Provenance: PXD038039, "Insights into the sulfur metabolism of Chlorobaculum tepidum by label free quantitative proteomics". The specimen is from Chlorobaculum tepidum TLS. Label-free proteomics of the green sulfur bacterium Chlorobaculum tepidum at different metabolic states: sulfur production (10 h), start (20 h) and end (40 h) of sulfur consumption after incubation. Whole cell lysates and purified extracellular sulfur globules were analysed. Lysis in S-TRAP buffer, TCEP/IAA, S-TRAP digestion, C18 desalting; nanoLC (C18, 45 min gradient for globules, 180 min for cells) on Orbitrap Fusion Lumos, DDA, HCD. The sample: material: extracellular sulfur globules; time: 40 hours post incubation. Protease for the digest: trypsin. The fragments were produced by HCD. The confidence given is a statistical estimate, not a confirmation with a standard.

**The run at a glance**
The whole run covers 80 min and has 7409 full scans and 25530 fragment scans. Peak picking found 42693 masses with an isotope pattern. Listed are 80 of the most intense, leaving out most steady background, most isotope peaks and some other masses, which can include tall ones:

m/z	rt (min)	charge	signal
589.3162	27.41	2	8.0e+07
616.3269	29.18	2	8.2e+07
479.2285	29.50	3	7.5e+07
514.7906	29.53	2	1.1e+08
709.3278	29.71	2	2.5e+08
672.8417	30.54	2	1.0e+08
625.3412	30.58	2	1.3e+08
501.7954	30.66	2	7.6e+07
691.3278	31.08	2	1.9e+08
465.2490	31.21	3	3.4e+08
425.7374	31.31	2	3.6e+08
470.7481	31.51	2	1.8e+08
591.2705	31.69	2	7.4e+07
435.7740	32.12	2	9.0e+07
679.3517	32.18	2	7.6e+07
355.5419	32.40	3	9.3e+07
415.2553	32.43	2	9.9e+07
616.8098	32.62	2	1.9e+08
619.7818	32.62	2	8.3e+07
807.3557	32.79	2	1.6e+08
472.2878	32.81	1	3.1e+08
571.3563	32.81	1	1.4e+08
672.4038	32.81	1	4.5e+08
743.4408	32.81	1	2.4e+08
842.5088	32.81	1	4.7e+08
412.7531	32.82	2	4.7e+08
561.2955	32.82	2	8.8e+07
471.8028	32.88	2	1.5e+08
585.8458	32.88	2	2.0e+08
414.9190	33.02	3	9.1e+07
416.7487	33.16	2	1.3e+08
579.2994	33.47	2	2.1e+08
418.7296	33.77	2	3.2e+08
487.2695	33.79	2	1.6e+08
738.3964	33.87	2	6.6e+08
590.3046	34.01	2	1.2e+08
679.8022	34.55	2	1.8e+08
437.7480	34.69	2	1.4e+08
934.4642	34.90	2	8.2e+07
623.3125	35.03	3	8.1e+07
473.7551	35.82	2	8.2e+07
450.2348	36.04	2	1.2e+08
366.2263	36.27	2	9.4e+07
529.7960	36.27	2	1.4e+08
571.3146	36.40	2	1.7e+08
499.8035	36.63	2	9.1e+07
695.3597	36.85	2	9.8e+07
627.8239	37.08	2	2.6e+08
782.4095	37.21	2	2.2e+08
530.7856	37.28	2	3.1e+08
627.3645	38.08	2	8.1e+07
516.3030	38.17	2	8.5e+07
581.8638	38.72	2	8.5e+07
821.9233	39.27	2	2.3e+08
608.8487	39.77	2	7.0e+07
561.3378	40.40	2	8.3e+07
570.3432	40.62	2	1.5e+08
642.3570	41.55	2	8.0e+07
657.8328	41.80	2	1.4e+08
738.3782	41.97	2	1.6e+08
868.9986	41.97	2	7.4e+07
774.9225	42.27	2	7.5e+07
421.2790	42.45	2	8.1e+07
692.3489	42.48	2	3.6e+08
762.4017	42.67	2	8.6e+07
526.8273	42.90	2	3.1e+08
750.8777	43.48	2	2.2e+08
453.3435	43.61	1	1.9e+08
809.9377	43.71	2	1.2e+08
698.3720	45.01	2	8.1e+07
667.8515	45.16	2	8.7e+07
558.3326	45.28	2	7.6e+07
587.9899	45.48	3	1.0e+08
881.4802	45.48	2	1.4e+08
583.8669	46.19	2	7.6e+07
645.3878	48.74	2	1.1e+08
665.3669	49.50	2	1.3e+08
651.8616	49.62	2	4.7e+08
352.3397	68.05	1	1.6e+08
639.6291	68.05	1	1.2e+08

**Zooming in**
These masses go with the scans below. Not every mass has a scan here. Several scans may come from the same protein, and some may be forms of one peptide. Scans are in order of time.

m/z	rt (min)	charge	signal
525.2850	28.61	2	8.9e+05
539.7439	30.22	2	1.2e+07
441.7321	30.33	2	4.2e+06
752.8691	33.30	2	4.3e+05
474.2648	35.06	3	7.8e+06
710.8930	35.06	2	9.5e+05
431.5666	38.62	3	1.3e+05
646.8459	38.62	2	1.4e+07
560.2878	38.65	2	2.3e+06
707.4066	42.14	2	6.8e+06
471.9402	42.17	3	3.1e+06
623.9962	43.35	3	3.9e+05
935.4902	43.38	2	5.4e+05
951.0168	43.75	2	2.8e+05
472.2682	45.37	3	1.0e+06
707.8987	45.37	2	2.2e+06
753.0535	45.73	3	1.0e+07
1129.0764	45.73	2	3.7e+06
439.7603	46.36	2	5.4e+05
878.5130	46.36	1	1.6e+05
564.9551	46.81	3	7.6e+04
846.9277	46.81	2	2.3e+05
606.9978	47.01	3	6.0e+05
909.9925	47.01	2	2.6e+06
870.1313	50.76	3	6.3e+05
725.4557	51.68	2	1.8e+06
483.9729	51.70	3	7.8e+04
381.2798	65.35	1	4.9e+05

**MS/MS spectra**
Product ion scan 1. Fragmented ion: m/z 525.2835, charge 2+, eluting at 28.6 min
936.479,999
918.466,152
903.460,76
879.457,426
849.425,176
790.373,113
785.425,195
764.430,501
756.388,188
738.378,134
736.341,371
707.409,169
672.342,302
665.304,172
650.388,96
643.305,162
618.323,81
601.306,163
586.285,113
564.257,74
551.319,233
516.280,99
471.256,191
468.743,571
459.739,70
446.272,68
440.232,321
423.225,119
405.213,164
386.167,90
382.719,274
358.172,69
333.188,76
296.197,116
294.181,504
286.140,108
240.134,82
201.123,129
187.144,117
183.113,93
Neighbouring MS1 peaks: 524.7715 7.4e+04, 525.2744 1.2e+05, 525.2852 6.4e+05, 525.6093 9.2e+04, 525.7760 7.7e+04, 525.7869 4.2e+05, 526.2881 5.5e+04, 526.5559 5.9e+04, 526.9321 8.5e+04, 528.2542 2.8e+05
Ion assignments:
286.140,b3
294.181,y2
382.719,y7++
405.213,y3-H2O
423.225,y3
440.232,y8++
459.739,y9-H2O++
468.743,y9++
516.280,precursor-H2O++
551.319,y4
650.388,y5
707.409,y6
738.378,b8-H2O
756.388,b8
764.430,y7
879.457,y8
903.460,b9
918.466,y9-H2O
936.479,y9
Proposed sequence: LGDGGVKEFK
Confidence: very high

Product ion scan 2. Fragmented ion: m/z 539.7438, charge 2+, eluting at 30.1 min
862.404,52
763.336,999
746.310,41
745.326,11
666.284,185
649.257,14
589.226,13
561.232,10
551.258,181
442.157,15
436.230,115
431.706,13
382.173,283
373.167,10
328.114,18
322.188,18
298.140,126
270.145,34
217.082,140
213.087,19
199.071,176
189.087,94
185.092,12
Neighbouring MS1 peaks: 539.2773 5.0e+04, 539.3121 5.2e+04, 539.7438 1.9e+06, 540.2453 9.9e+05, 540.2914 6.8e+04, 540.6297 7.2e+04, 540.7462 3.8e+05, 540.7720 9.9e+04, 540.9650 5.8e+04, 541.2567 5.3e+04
Ion assignments:
185.092,int PD-CO
189.087,a2
199.071,b2-H2O
213.087,int PD
217.082,b2
298.140,b3-H2O
322.188,y2
328.114,int PDD
373.167,y6-H2O++
382.173,y6++
431.706,y7++
436.230,y3
442.157,int PDDN
551.258,y4
589.226,int PDDNF
649.257,y5-NH3
666.284,y5
745.326,y6-H2O
746.310,y6-NH3
763.336,y6
862.404,y7
Proposed sequence: DTVPDDNFR
Confidence: very high

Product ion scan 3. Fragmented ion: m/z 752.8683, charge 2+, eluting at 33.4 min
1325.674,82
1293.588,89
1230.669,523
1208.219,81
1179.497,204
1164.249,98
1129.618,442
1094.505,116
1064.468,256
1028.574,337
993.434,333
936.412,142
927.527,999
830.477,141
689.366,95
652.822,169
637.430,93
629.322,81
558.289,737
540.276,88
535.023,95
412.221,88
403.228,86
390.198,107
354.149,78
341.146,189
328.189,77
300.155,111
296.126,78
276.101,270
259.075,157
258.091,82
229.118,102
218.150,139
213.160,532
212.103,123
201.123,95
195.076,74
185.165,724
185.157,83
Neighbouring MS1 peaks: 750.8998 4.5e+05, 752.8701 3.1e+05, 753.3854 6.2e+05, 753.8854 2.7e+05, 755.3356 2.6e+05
Ion assignments:
185.165,a2
201.123,y2-NH3
213.160,b2
218.150,y2
229.118,int LD
300.155,int LDA
328.189,int VLD
341.146,int PAGD
390.198,y4
540.276,y6-H2O
558.289,y6
629.322,y7
936.412,y10
993.434,y11
1064.468,y12
1179.497,y13
Proposed sequence: LVLDAGGM(+31.99)SAPAGDAK
Confidence: high

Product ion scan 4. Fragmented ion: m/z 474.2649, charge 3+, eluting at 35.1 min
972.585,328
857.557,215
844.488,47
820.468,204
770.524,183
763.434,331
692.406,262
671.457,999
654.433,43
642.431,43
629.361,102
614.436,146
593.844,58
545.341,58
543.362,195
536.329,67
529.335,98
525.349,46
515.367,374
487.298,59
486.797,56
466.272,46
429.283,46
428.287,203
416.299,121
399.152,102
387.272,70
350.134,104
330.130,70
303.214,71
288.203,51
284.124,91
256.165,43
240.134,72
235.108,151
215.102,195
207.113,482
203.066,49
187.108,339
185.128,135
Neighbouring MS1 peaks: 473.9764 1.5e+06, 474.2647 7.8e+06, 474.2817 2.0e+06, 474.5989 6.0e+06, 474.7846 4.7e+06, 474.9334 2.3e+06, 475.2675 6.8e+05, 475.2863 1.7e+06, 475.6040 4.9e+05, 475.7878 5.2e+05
Ion assignments:
187.108,int SV
203.066,int DS
207.113,a2
215.102,int DV
235.108,b2
303.214,y2
330.130,int DVD
350.134,b3
416.299,y3
429.283,y8++
486.797,y9++
487.298,y9++ M+1
515.367,y4
536.329,y10++
593.844,y11++
614.436,y5
629.361,y12++
654.433,y6-NH3
671.457,y6
770.524,y7
857.557,y8
972.585,y9
Proposed sequence: YADVDSVGVVIRK
Confidence: very high
Further peaks fit a co-eluting peptide: ALAYTPLAK (2+, m/z 474.28): b2 185.128, b3 256.165, y4 428.287, y5 529.335, y7 763.434

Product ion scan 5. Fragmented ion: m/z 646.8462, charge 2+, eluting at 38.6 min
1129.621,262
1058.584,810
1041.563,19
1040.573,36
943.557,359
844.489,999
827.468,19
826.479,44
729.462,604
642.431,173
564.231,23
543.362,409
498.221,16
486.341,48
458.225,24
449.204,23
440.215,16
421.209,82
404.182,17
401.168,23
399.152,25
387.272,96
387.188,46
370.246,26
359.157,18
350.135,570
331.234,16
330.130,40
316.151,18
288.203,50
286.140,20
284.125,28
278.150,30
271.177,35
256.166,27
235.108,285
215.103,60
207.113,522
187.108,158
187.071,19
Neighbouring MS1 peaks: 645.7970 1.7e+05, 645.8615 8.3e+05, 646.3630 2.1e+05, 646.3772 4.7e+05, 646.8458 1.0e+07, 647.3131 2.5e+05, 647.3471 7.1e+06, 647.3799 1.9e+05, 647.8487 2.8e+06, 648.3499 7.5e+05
Against scan 4, this peptide measures about 128.10 Da lighter. Shared peaks include scan 4's b2 and b3. Moved by the same mass: scan 4's y3 to 288.203 (y2 here), y4 to 387.272 (y3 here), y5 to 486.341 (y4 here), y6 to 543.362 (y5 here), y7 to 642.431 (y6 here).
Ion assignments:
187.071,int AD
187.108,int SV
207.113,a2
215.103,int DV
235.108,b2
256.166,int VGV
271.177,y2-NH3
286.140,int ADV
288.203,y2
330.130,int DVD
350.135,b3
359.157,int DSVG
370.246,y3-NH3
387.272,y3
401.168,int ADVD
421.209,a4
449.204,b4
486.341,y4
543.362,y5
564.231,b5
642.431,y6
729.462,y7
826.479,y8-H2O
827.468,y8-NH3
844.489,y8
943.557,y9
1040.573,y10-H2O
1041.563,y10-NH3
1058.584,y10
1129.621,y11
Proposed sequence: YADVDSVGVVIR
Confidence: very high

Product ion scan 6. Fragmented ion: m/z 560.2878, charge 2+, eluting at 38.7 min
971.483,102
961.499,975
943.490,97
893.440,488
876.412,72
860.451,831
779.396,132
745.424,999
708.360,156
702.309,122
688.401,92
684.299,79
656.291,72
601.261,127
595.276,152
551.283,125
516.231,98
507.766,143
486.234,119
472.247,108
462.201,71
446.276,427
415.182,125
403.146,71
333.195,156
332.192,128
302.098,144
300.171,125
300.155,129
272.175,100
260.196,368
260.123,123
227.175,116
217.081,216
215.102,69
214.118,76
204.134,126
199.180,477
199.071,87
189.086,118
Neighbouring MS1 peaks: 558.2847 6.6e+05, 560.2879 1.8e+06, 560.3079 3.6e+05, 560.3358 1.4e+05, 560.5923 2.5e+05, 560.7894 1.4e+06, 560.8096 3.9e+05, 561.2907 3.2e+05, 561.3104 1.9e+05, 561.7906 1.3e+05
Ion assignments:
189.086,int TD-CO
199.071,int TD-H2O
217.081,int TD
260.123,b3
260.196,y2
272.175,int LW-CO
300.155,int GEL
300.171,int LW
302.098,int DGE
403.146,int TDGE
415.182,int DGEL
446.276,y3
472.247,y8-H2O++
486.234,int GELW
507.766,y9-H2O++
551.283,precursor-H2O++
656.291,b7-H2O
688.401,y5
745.424,y6
860.451,y7
943.490,y8-H2O
961.499,y8
Proposed sequence: SATDGELWLK
Confidence: very high

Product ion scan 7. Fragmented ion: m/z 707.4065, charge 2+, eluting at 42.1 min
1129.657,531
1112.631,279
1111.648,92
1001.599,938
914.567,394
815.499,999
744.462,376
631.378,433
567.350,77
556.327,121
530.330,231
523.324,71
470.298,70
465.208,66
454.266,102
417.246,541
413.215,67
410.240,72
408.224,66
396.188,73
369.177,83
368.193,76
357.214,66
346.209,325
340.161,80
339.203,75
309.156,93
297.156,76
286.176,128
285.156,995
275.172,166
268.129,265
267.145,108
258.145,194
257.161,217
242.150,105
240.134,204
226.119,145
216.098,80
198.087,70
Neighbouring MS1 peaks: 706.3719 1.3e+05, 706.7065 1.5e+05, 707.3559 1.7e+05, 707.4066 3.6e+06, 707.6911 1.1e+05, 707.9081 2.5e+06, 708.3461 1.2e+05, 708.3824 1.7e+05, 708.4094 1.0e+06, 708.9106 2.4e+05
Ion assignments:
198.087,int QS-H2O
216.098,int QS
242.150,int LQ
257.161,a3
258.145,y2-NH3
267.145,b3-H2O
268.129,b3-NH3
275.172,y2
285.156,b3
286.176,int ALT
346.209,y3
357.214,int TIAA
396.188,b4-NH3
413.215,b4
417.246,y4
530.330,y5
556.327,y11-H2O++
631.378,y6
744.462,y7
815.499,y8
914.567,y9
1001.599,y10
1111.648,y11-H2O
1112.631,y11-NH3
1129.657,y11
Proposed sequence: NGLQSVALTIAAQK
Confidence: very high

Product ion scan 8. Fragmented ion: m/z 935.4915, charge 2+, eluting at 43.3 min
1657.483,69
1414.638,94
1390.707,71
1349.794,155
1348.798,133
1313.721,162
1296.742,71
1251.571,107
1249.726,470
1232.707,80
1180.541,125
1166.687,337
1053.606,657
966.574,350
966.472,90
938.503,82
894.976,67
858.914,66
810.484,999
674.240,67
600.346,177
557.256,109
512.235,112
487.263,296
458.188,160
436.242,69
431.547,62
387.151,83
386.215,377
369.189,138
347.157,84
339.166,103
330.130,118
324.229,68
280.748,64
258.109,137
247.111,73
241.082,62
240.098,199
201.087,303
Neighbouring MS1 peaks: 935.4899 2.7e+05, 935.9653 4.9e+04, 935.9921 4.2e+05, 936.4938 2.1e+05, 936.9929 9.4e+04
Ion assignments:
201.087,b2
240.098,int EQ-H2O
247.111,int VM(+15.99)
258.109,int EQ
324.229,int PIL
330.130,b3
369.189,y3-NH3
386.215,y3
387.151,int EEQ
458.188,b4
487.263,y4
557.256,b5
600.346,y5
810.484,y7
966.574,y9
1053.606,y10
1166.687,y11
1249.726,y12-CH4SO
1313.721,y12
1348.798,y13-CH4SO
1349.794,y13-CH4SO M+1
Proposed sequence: AEEQVM(+15.99)LSGVPILTPNR
Confidence: very high

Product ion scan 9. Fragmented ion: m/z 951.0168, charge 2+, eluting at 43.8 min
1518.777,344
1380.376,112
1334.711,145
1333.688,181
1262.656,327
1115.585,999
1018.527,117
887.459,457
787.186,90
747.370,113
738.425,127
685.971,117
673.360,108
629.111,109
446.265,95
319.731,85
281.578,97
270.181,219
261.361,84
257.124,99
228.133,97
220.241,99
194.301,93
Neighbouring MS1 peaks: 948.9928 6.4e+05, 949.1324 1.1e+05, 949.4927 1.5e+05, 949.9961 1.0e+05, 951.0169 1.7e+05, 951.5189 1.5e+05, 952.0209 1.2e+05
Ion assignments:
257.124,int GQA
270.181,b3
738.425,y7
1115.585,y10
1262.656,y11
1333.688,y12
1518.777,y14
Proposed sequence: VAVIGQAFP(+15.99)YTPIANPAR
Confidence: very low

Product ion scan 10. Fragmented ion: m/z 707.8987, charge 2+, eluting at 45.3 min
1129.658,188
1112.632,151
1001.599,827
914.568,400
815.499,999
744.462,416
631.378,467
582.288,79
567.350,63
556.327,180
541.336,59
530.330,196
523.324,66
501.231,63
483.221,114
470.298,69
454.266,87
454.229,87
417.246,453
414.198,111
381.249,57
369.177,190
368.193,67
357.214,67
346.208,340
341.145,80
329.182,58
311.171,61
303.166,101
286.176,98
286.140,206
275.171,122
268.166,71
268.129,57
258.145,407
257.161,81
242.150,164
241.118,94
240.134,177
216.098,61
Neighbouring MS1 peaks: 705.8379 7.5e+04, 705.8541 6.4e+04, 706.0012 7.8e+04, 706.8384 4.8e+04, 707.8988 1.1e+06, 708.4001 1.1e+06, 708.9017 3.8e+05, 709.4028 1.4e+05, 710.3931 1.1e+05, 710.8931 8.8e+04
Against scan 7, this peptide measures about 0.98 Da heavier. Recurring here: scan 7's y4, y5, y6, y7, y8, y9, y10 and y11. Moved by the same mass: scan 7's b3 to 286.140, b4 to 414.198.
Ion assignments:
216.098,int QS
242.150,int LQ
257.161,y2-H2O
258.145,a3
268.129,b3-H2O
268.166,int ALT-H2O
275.171,y2
286.140,b3
286.176,int ALT
329.182,y3-NH3
346.208,y3
357.214,int TIAA
414.198,b4
417.246,y4
483.221,b5-H2O
501.231,b5
530.330,y5
556.327,y11-H2O++
582.288,b6-H2O
631.378,y6
744.462,y7
815.499,y8
914.568,y9
1001.599,y10
1112.632,y11-NH3
1129.658,y11
Proposed sequence: N(+0.98)GLQSVALTIAAQK
Confidence: high

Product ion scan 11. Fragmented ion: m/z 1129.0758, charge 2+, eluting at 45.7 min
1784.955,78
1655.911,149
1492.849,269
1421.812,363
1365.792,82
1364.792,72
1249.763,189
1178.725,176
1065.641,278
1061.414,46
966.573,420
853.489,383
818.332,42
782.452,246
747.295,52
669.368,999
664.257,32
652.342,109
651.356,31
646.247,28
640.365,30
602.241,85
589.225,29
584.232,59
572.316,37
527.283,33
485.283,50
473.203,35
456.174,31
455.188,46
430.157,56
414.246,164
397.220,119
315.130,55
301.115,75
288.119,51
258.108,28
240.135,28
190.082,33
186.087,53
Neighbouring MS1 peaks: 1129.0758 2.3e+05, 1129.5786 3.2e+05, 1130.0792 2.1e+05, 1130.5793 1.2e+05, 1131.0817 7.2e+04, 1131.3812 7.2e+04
Ion assignments:
186.087,int GQ
240.135,int APA
258.108,int QE
288.119,b3
301.115,int DGQ
315.130,int GQE
397.220,y4-NH3
414.246,y4
430.157,int DGQE
455.188,b5-H2O
456.174,b5-NH3
473.203,b5
485.283,y5
572.316,y6
584.232,b6-H2O
602.241,b6
651.356,y7-H2O
652.342,y7-NH3
669.368,y7
747.295,b7-H2O
782.452,y8
818.332,b8-H2O
853.489,y9
966.573,y10
1061.414,b11-H2O
1065.641,y11
1178.725,y12
1249.763,y13
1364.792,y14
1365.792,y14 M+1
1421.812,y15
1492.849,y16
1655.911,y17
1784.955,y18
Proposed sequence: TADGQEYAGDALVIALPSAPAAR
Confidence: very high

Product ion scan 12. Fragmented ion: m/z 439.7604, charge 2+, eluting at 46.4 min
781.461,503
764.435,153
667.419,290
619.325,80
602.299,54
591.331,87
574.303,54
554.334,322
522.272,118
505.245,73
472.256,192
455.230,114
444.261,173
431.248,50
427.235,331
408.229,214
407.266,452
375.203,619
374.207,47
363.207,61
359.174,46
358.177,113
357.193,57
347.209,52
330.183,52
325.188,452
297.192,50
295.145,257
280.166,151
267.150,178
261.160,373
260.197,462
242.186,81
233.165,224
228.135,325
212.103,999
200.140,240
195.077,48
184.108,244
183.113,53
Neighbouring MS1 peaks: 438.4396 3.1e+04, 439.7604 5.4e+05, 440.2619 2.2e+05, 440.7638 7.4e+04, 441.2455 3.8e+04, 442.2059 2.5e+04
Ion assignments:
184.108,a2
195.077,b2-NH3
200.140,int NL-CO
212.103,b2
228.135,int NL
233.165,int LF-CO
242.186,y2-H2O
260.197,y2
261.160,int LF
267.150,int FF-CO
295.145,int FF
297.192,a3
325.188,b3
375.203,int NLF
407.266,y3
408.229,int LFF
431.248,precursor-NH3++
444.261,a4
455.230,b4-NH3
472.256,b4
522.272,int NLFF
554.334,y4
591.331,a5
602.299,b5-NH3
619.325,b5
667.419,y5
764.435,y6-NH3
781.461,y6
Proposed sequence: PNLFFLK
Confidence: very high

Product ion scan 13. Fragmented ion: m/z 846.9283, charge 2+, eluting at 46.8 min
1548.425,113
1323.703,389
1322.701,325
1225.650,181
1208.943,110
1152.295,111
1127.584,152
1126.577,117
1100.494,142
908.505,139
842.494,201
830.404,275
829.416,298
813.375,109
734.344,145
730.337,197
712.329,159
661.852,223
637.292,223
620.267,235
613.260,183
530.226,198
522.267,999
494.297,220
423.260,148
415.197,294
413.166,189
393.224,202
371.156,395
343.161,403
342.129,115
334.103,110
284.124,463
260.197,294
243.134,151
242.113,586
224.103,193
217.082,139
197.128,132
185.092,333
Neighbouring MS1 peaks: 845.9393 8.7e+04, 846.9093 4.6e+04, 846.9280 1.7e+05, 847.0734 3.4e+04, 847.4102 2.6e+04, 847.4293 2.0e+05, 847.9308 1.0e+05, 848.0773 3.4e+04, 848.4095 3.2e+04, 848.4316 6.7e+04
Ion assignments:
185.092,b2
224.103,b3-H2O
242.113,b3
260.197,y2
284.124,int PGE
343.161,a4
371.156,b4
415.197,int PVW(+31.99)
423.260,y3
494.297,y4
530.226,int PVW(+31.99)D
661.852,y11++
730.337,int PVW(+31.99)DTV
908.505,y8
1100.494,b10
1126.577,y9
1127.584,y9 M+1
1225.650,y10
1322.701,y11
1323.703,y11 M+1
Proposed sequence: SPGEPVW(+31.99)DTVVAYLK
Confidence: high

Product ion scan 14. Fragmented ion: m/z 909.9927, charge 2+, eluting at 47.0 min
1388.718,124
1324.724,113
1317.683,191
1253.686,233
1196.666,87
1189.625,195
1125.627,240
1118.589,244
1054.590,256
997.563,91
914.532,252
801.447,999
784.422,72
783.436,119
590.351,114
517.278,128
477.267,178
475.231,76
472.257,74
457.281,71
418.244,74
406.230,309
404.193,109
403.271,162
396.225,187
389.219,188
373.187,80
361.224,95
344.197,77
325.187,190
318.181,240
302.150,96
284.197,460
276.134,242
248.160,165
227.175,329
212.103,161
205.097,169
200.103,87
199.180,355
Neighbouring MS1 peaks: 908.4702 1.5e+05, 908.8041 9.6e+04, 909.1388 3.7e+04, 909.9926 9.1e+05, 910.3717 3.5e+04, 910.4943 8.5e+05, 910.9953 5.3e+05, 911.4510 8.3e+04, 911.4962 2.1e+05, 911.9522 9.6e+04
Ion assignments:
199.180,a2
200.103,int AGA
205.097,int GF
212.103,int PN
227.175,b2
248.160,y2
276.134,int GFA
284.197,b3
318.181,int LGF
325.187,int LPN
389.219,int LGFA
396.225,int PNLA
406.230,y4
477.267,y5
590.351,y6
783.436,y8-H2O
784.422,y8-NH3
801.447,y8
914.532,y9
997.563,y10-CH4SO
1054.590,y11-CH4SO
1118.589,y11
1125.627,y12-CH4SO
1189.625,y12
1196.666,y13-CH4SO
1253.686,y14-CH4SO
1317.683,y14
1324.724,y15-CH4SO
1388.718,y15
Proposed sequence: ILGFAGAAGM(+15.99)LPNLASATK
Confidence: very high

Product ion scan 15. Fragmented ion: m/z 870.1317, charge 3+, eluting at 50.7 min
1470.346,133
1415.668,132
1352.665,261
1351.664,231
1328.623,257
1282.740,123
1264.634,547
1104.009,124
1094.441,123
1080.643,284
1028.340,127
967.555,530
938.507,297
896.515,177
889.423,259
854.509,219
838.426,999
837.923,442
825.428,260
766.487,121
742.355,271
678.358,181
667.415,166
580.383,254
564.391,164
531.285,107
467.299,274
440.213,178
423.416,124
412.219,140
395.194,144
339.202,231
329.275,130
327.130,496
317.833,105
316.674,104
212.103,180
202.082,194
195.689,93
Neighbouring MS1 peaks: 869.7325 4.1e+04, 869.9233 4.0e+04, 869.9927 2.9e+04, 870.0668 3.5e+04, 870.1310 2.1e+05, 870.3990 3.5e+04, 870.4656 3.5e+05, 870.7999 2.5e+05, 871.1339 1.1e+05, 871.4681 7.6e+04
Ion assignments:
202.082,b2
327.130,int PND
339.202,int PVAA
412.219,int ISPN
440.213,int PNDI
531.285,y5-CH4SO
678.358,y6-CH4SO
742.355,y6
825.428,y7-CH4SO
889.423,y7
896.515,b9
938.507,y8-CH4SO
967.555,b10
1080.643,b11
1264.634,y11-CH4SO
1328.623,y11
1351.664,y12-CH4SO
1352.665,y12-CH4SO M+1
1415.668,y12
Proposed sequence: SNVSLKPVAAIISPNDIFFSM(+15.99)VSR
Confidence: high

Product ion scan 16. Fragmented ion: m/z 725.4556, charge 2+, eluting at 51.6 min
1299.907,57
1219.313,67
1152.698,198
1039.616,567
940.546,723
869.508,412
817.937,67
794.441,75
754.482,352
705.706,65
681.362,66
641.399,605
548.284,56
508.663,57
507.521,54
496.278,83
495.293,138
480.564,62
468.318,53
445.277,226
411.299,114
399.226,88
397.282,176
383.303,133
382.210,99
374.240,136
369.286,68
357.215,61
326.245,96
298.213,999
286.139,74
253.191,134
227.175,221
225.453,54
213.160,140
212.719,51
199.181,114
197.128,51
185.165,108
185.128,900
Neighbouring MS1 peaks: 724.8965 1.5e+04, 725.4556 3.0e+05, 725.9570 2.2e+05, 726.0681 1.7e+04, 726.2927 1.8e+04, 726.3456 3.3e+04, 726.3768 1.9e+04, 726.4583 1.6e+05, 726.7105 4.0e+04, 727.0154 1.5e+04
Ion assignments:
185.128,b2
185.165,int LV-CO
197.128,int PV
199.181,int LL-CO
213.160,int LV
227.175,int LL
286.139,int VAD
298.213,b3
326.245,int LLV
357.215,y3-NH3
374.240,y3
382.210,int PVAN
383.303,a4
397.282,int ALLV
399.226,int LVAD
411.299,b4
445.277,y4
495.293,int PVANL
641.399,y6
754.482,y7
869.508,y8
940.546,y9
1039.616,y10
1152.698,y11
Proposed sequence: IALLVADLPVANLK
Confidence: very high

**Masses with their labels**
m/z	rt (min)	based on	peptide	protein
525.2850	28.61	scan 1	LGDGGVKEFK	soxB
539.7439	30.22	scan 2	DTVPDDNFR	Protoporphyrinogen oxidase, putative (Q8KB91)
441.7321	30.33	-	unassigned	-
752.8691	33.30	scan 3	LVLDAGGM(+31.99)SAPAGDAK	Glycosyl transferase family 1 domain-containing protein (Q8KAF8)
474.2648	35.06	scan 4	YADVDSVGVVIRK	Protoporphyrinogen oxidase, putative (Q8KB91)
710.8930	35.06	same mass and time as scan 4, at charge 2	YADVDSVGVVIRK	Protoporphyrinogen oxidase, putative (Q8KB91)
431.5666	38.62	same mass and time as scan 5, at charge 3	YADVDSVGVVIR	Protoporphyrinogen oxidase, putative (Q8KB91)
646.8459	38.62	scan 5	YADVDSVGVVIR	Protoporphyrinogen oxidase, putative (Q8KB91)
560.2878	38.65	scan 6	SATDGELWLK	Glycosyl transferase family 1 domain-containing protein (Q8KAF8)
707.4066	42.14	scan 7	NGLQSVALTIAAQK	Protoporphyrinogen oxidase, putative (Q8KB91)
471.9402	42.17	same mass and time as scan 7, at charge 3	NGLQSVALTIAAQK	Protoporphyrinogen oxidase, putative (Q8KB91)
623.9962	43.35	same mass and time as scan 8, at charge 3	AEEQVM(+15.99)LSGVPILTPNR	Glycosyl transferase family 1 domain-containing protein (Q8KAF8)
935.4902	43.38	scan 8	AEEQVM(+15.99)LSGVPILTPNR	Glycosyl transferase family 1 domain-containing protein (Q8KAF8)
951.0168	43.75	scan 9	VAVIGQAFP(+15.99)YTPIANPAR (only a guess)	soxB, if the peptide is right
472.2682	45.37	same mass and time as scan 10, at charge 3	N(+0.98)GLQSVALTIAAQK	Protoporphyrinogen oxidase, putative (Q8KB91)
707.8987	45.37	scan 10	N(+0.98)GLQSVALTIAAQK	Protoporphyrinogen oxidase, putative (Q8KB91)
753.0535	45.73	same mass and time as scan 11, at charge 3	TADGQEYAGDALVIALPSAPAAR	Protoporphyrinogen oxidase, putative (Q8KB91)
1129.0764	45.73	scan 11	TADGQEYAGDALVIALPSAPAAR	Protoporphyrinogen oxidase, putative (Q8KB91)
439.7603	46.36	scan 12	PNLFFLK	Protoporphyrinogen oxidase, putative (Q8KB91)
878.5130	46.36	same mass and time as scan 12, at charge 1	PNLFFLK	Protoporphyrinogen oxidase, putative (Q8KB91)
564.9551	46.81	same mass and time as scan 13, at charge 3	SPGEPVW(+31.99)DTVVAYLK	soxB
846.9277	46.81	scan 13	SPGEPVW(+31.99)DTVVAYLK	soxB
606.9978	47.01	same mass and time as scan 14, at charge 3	ILGFAGAAGM(+15.99)LPNLASATK	soxB
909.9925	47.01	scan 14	ILGFAGAAGM(+15.99)LPNLASATK	soxB
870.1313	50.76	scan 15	SNVSLKPVAAIISPNDIFFSM(+15.99)VSR	Protoporphyrinogen oxidase, putative (Q8KB91)
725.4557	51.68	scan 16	IALLVADLPVANLK	Glycosyl transferase family 1 domain-containing protein (Q8KAF8)
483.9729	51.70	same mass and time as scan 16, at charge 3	IALLVADLPVANLK	Glycosyl transferase family 1 domain-containing protein (Q8KAF8)
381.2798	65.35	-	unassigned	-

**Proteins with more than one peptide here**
- Scans 1, 13 and 14: 3 peptides of Sulfur oxidation protein SoxB (soxB, Q8KDM5). These scans cover residues 43-61, 380-389 and 575-589 of its 616 residues. Scan 9 may belong here too.
- Scans 2, 4, 5, 7, 10, 11, 12 and 15: 7 peptides of Protoporphyrinogen oxidase, putative (CT1898, Q8KB91). These scans cover residues 116-122, 183-196, 220-242 and 260-305 of its 399 residues.
- Scans 3, 6, 8 and 16: 4 peptides of Glycosyl transferase family 1 domain-containing protein (CT2204, Q8KAF8). These scans cover residues 104-113, 182-198, 245-258 and 364-379 of its 427 residues.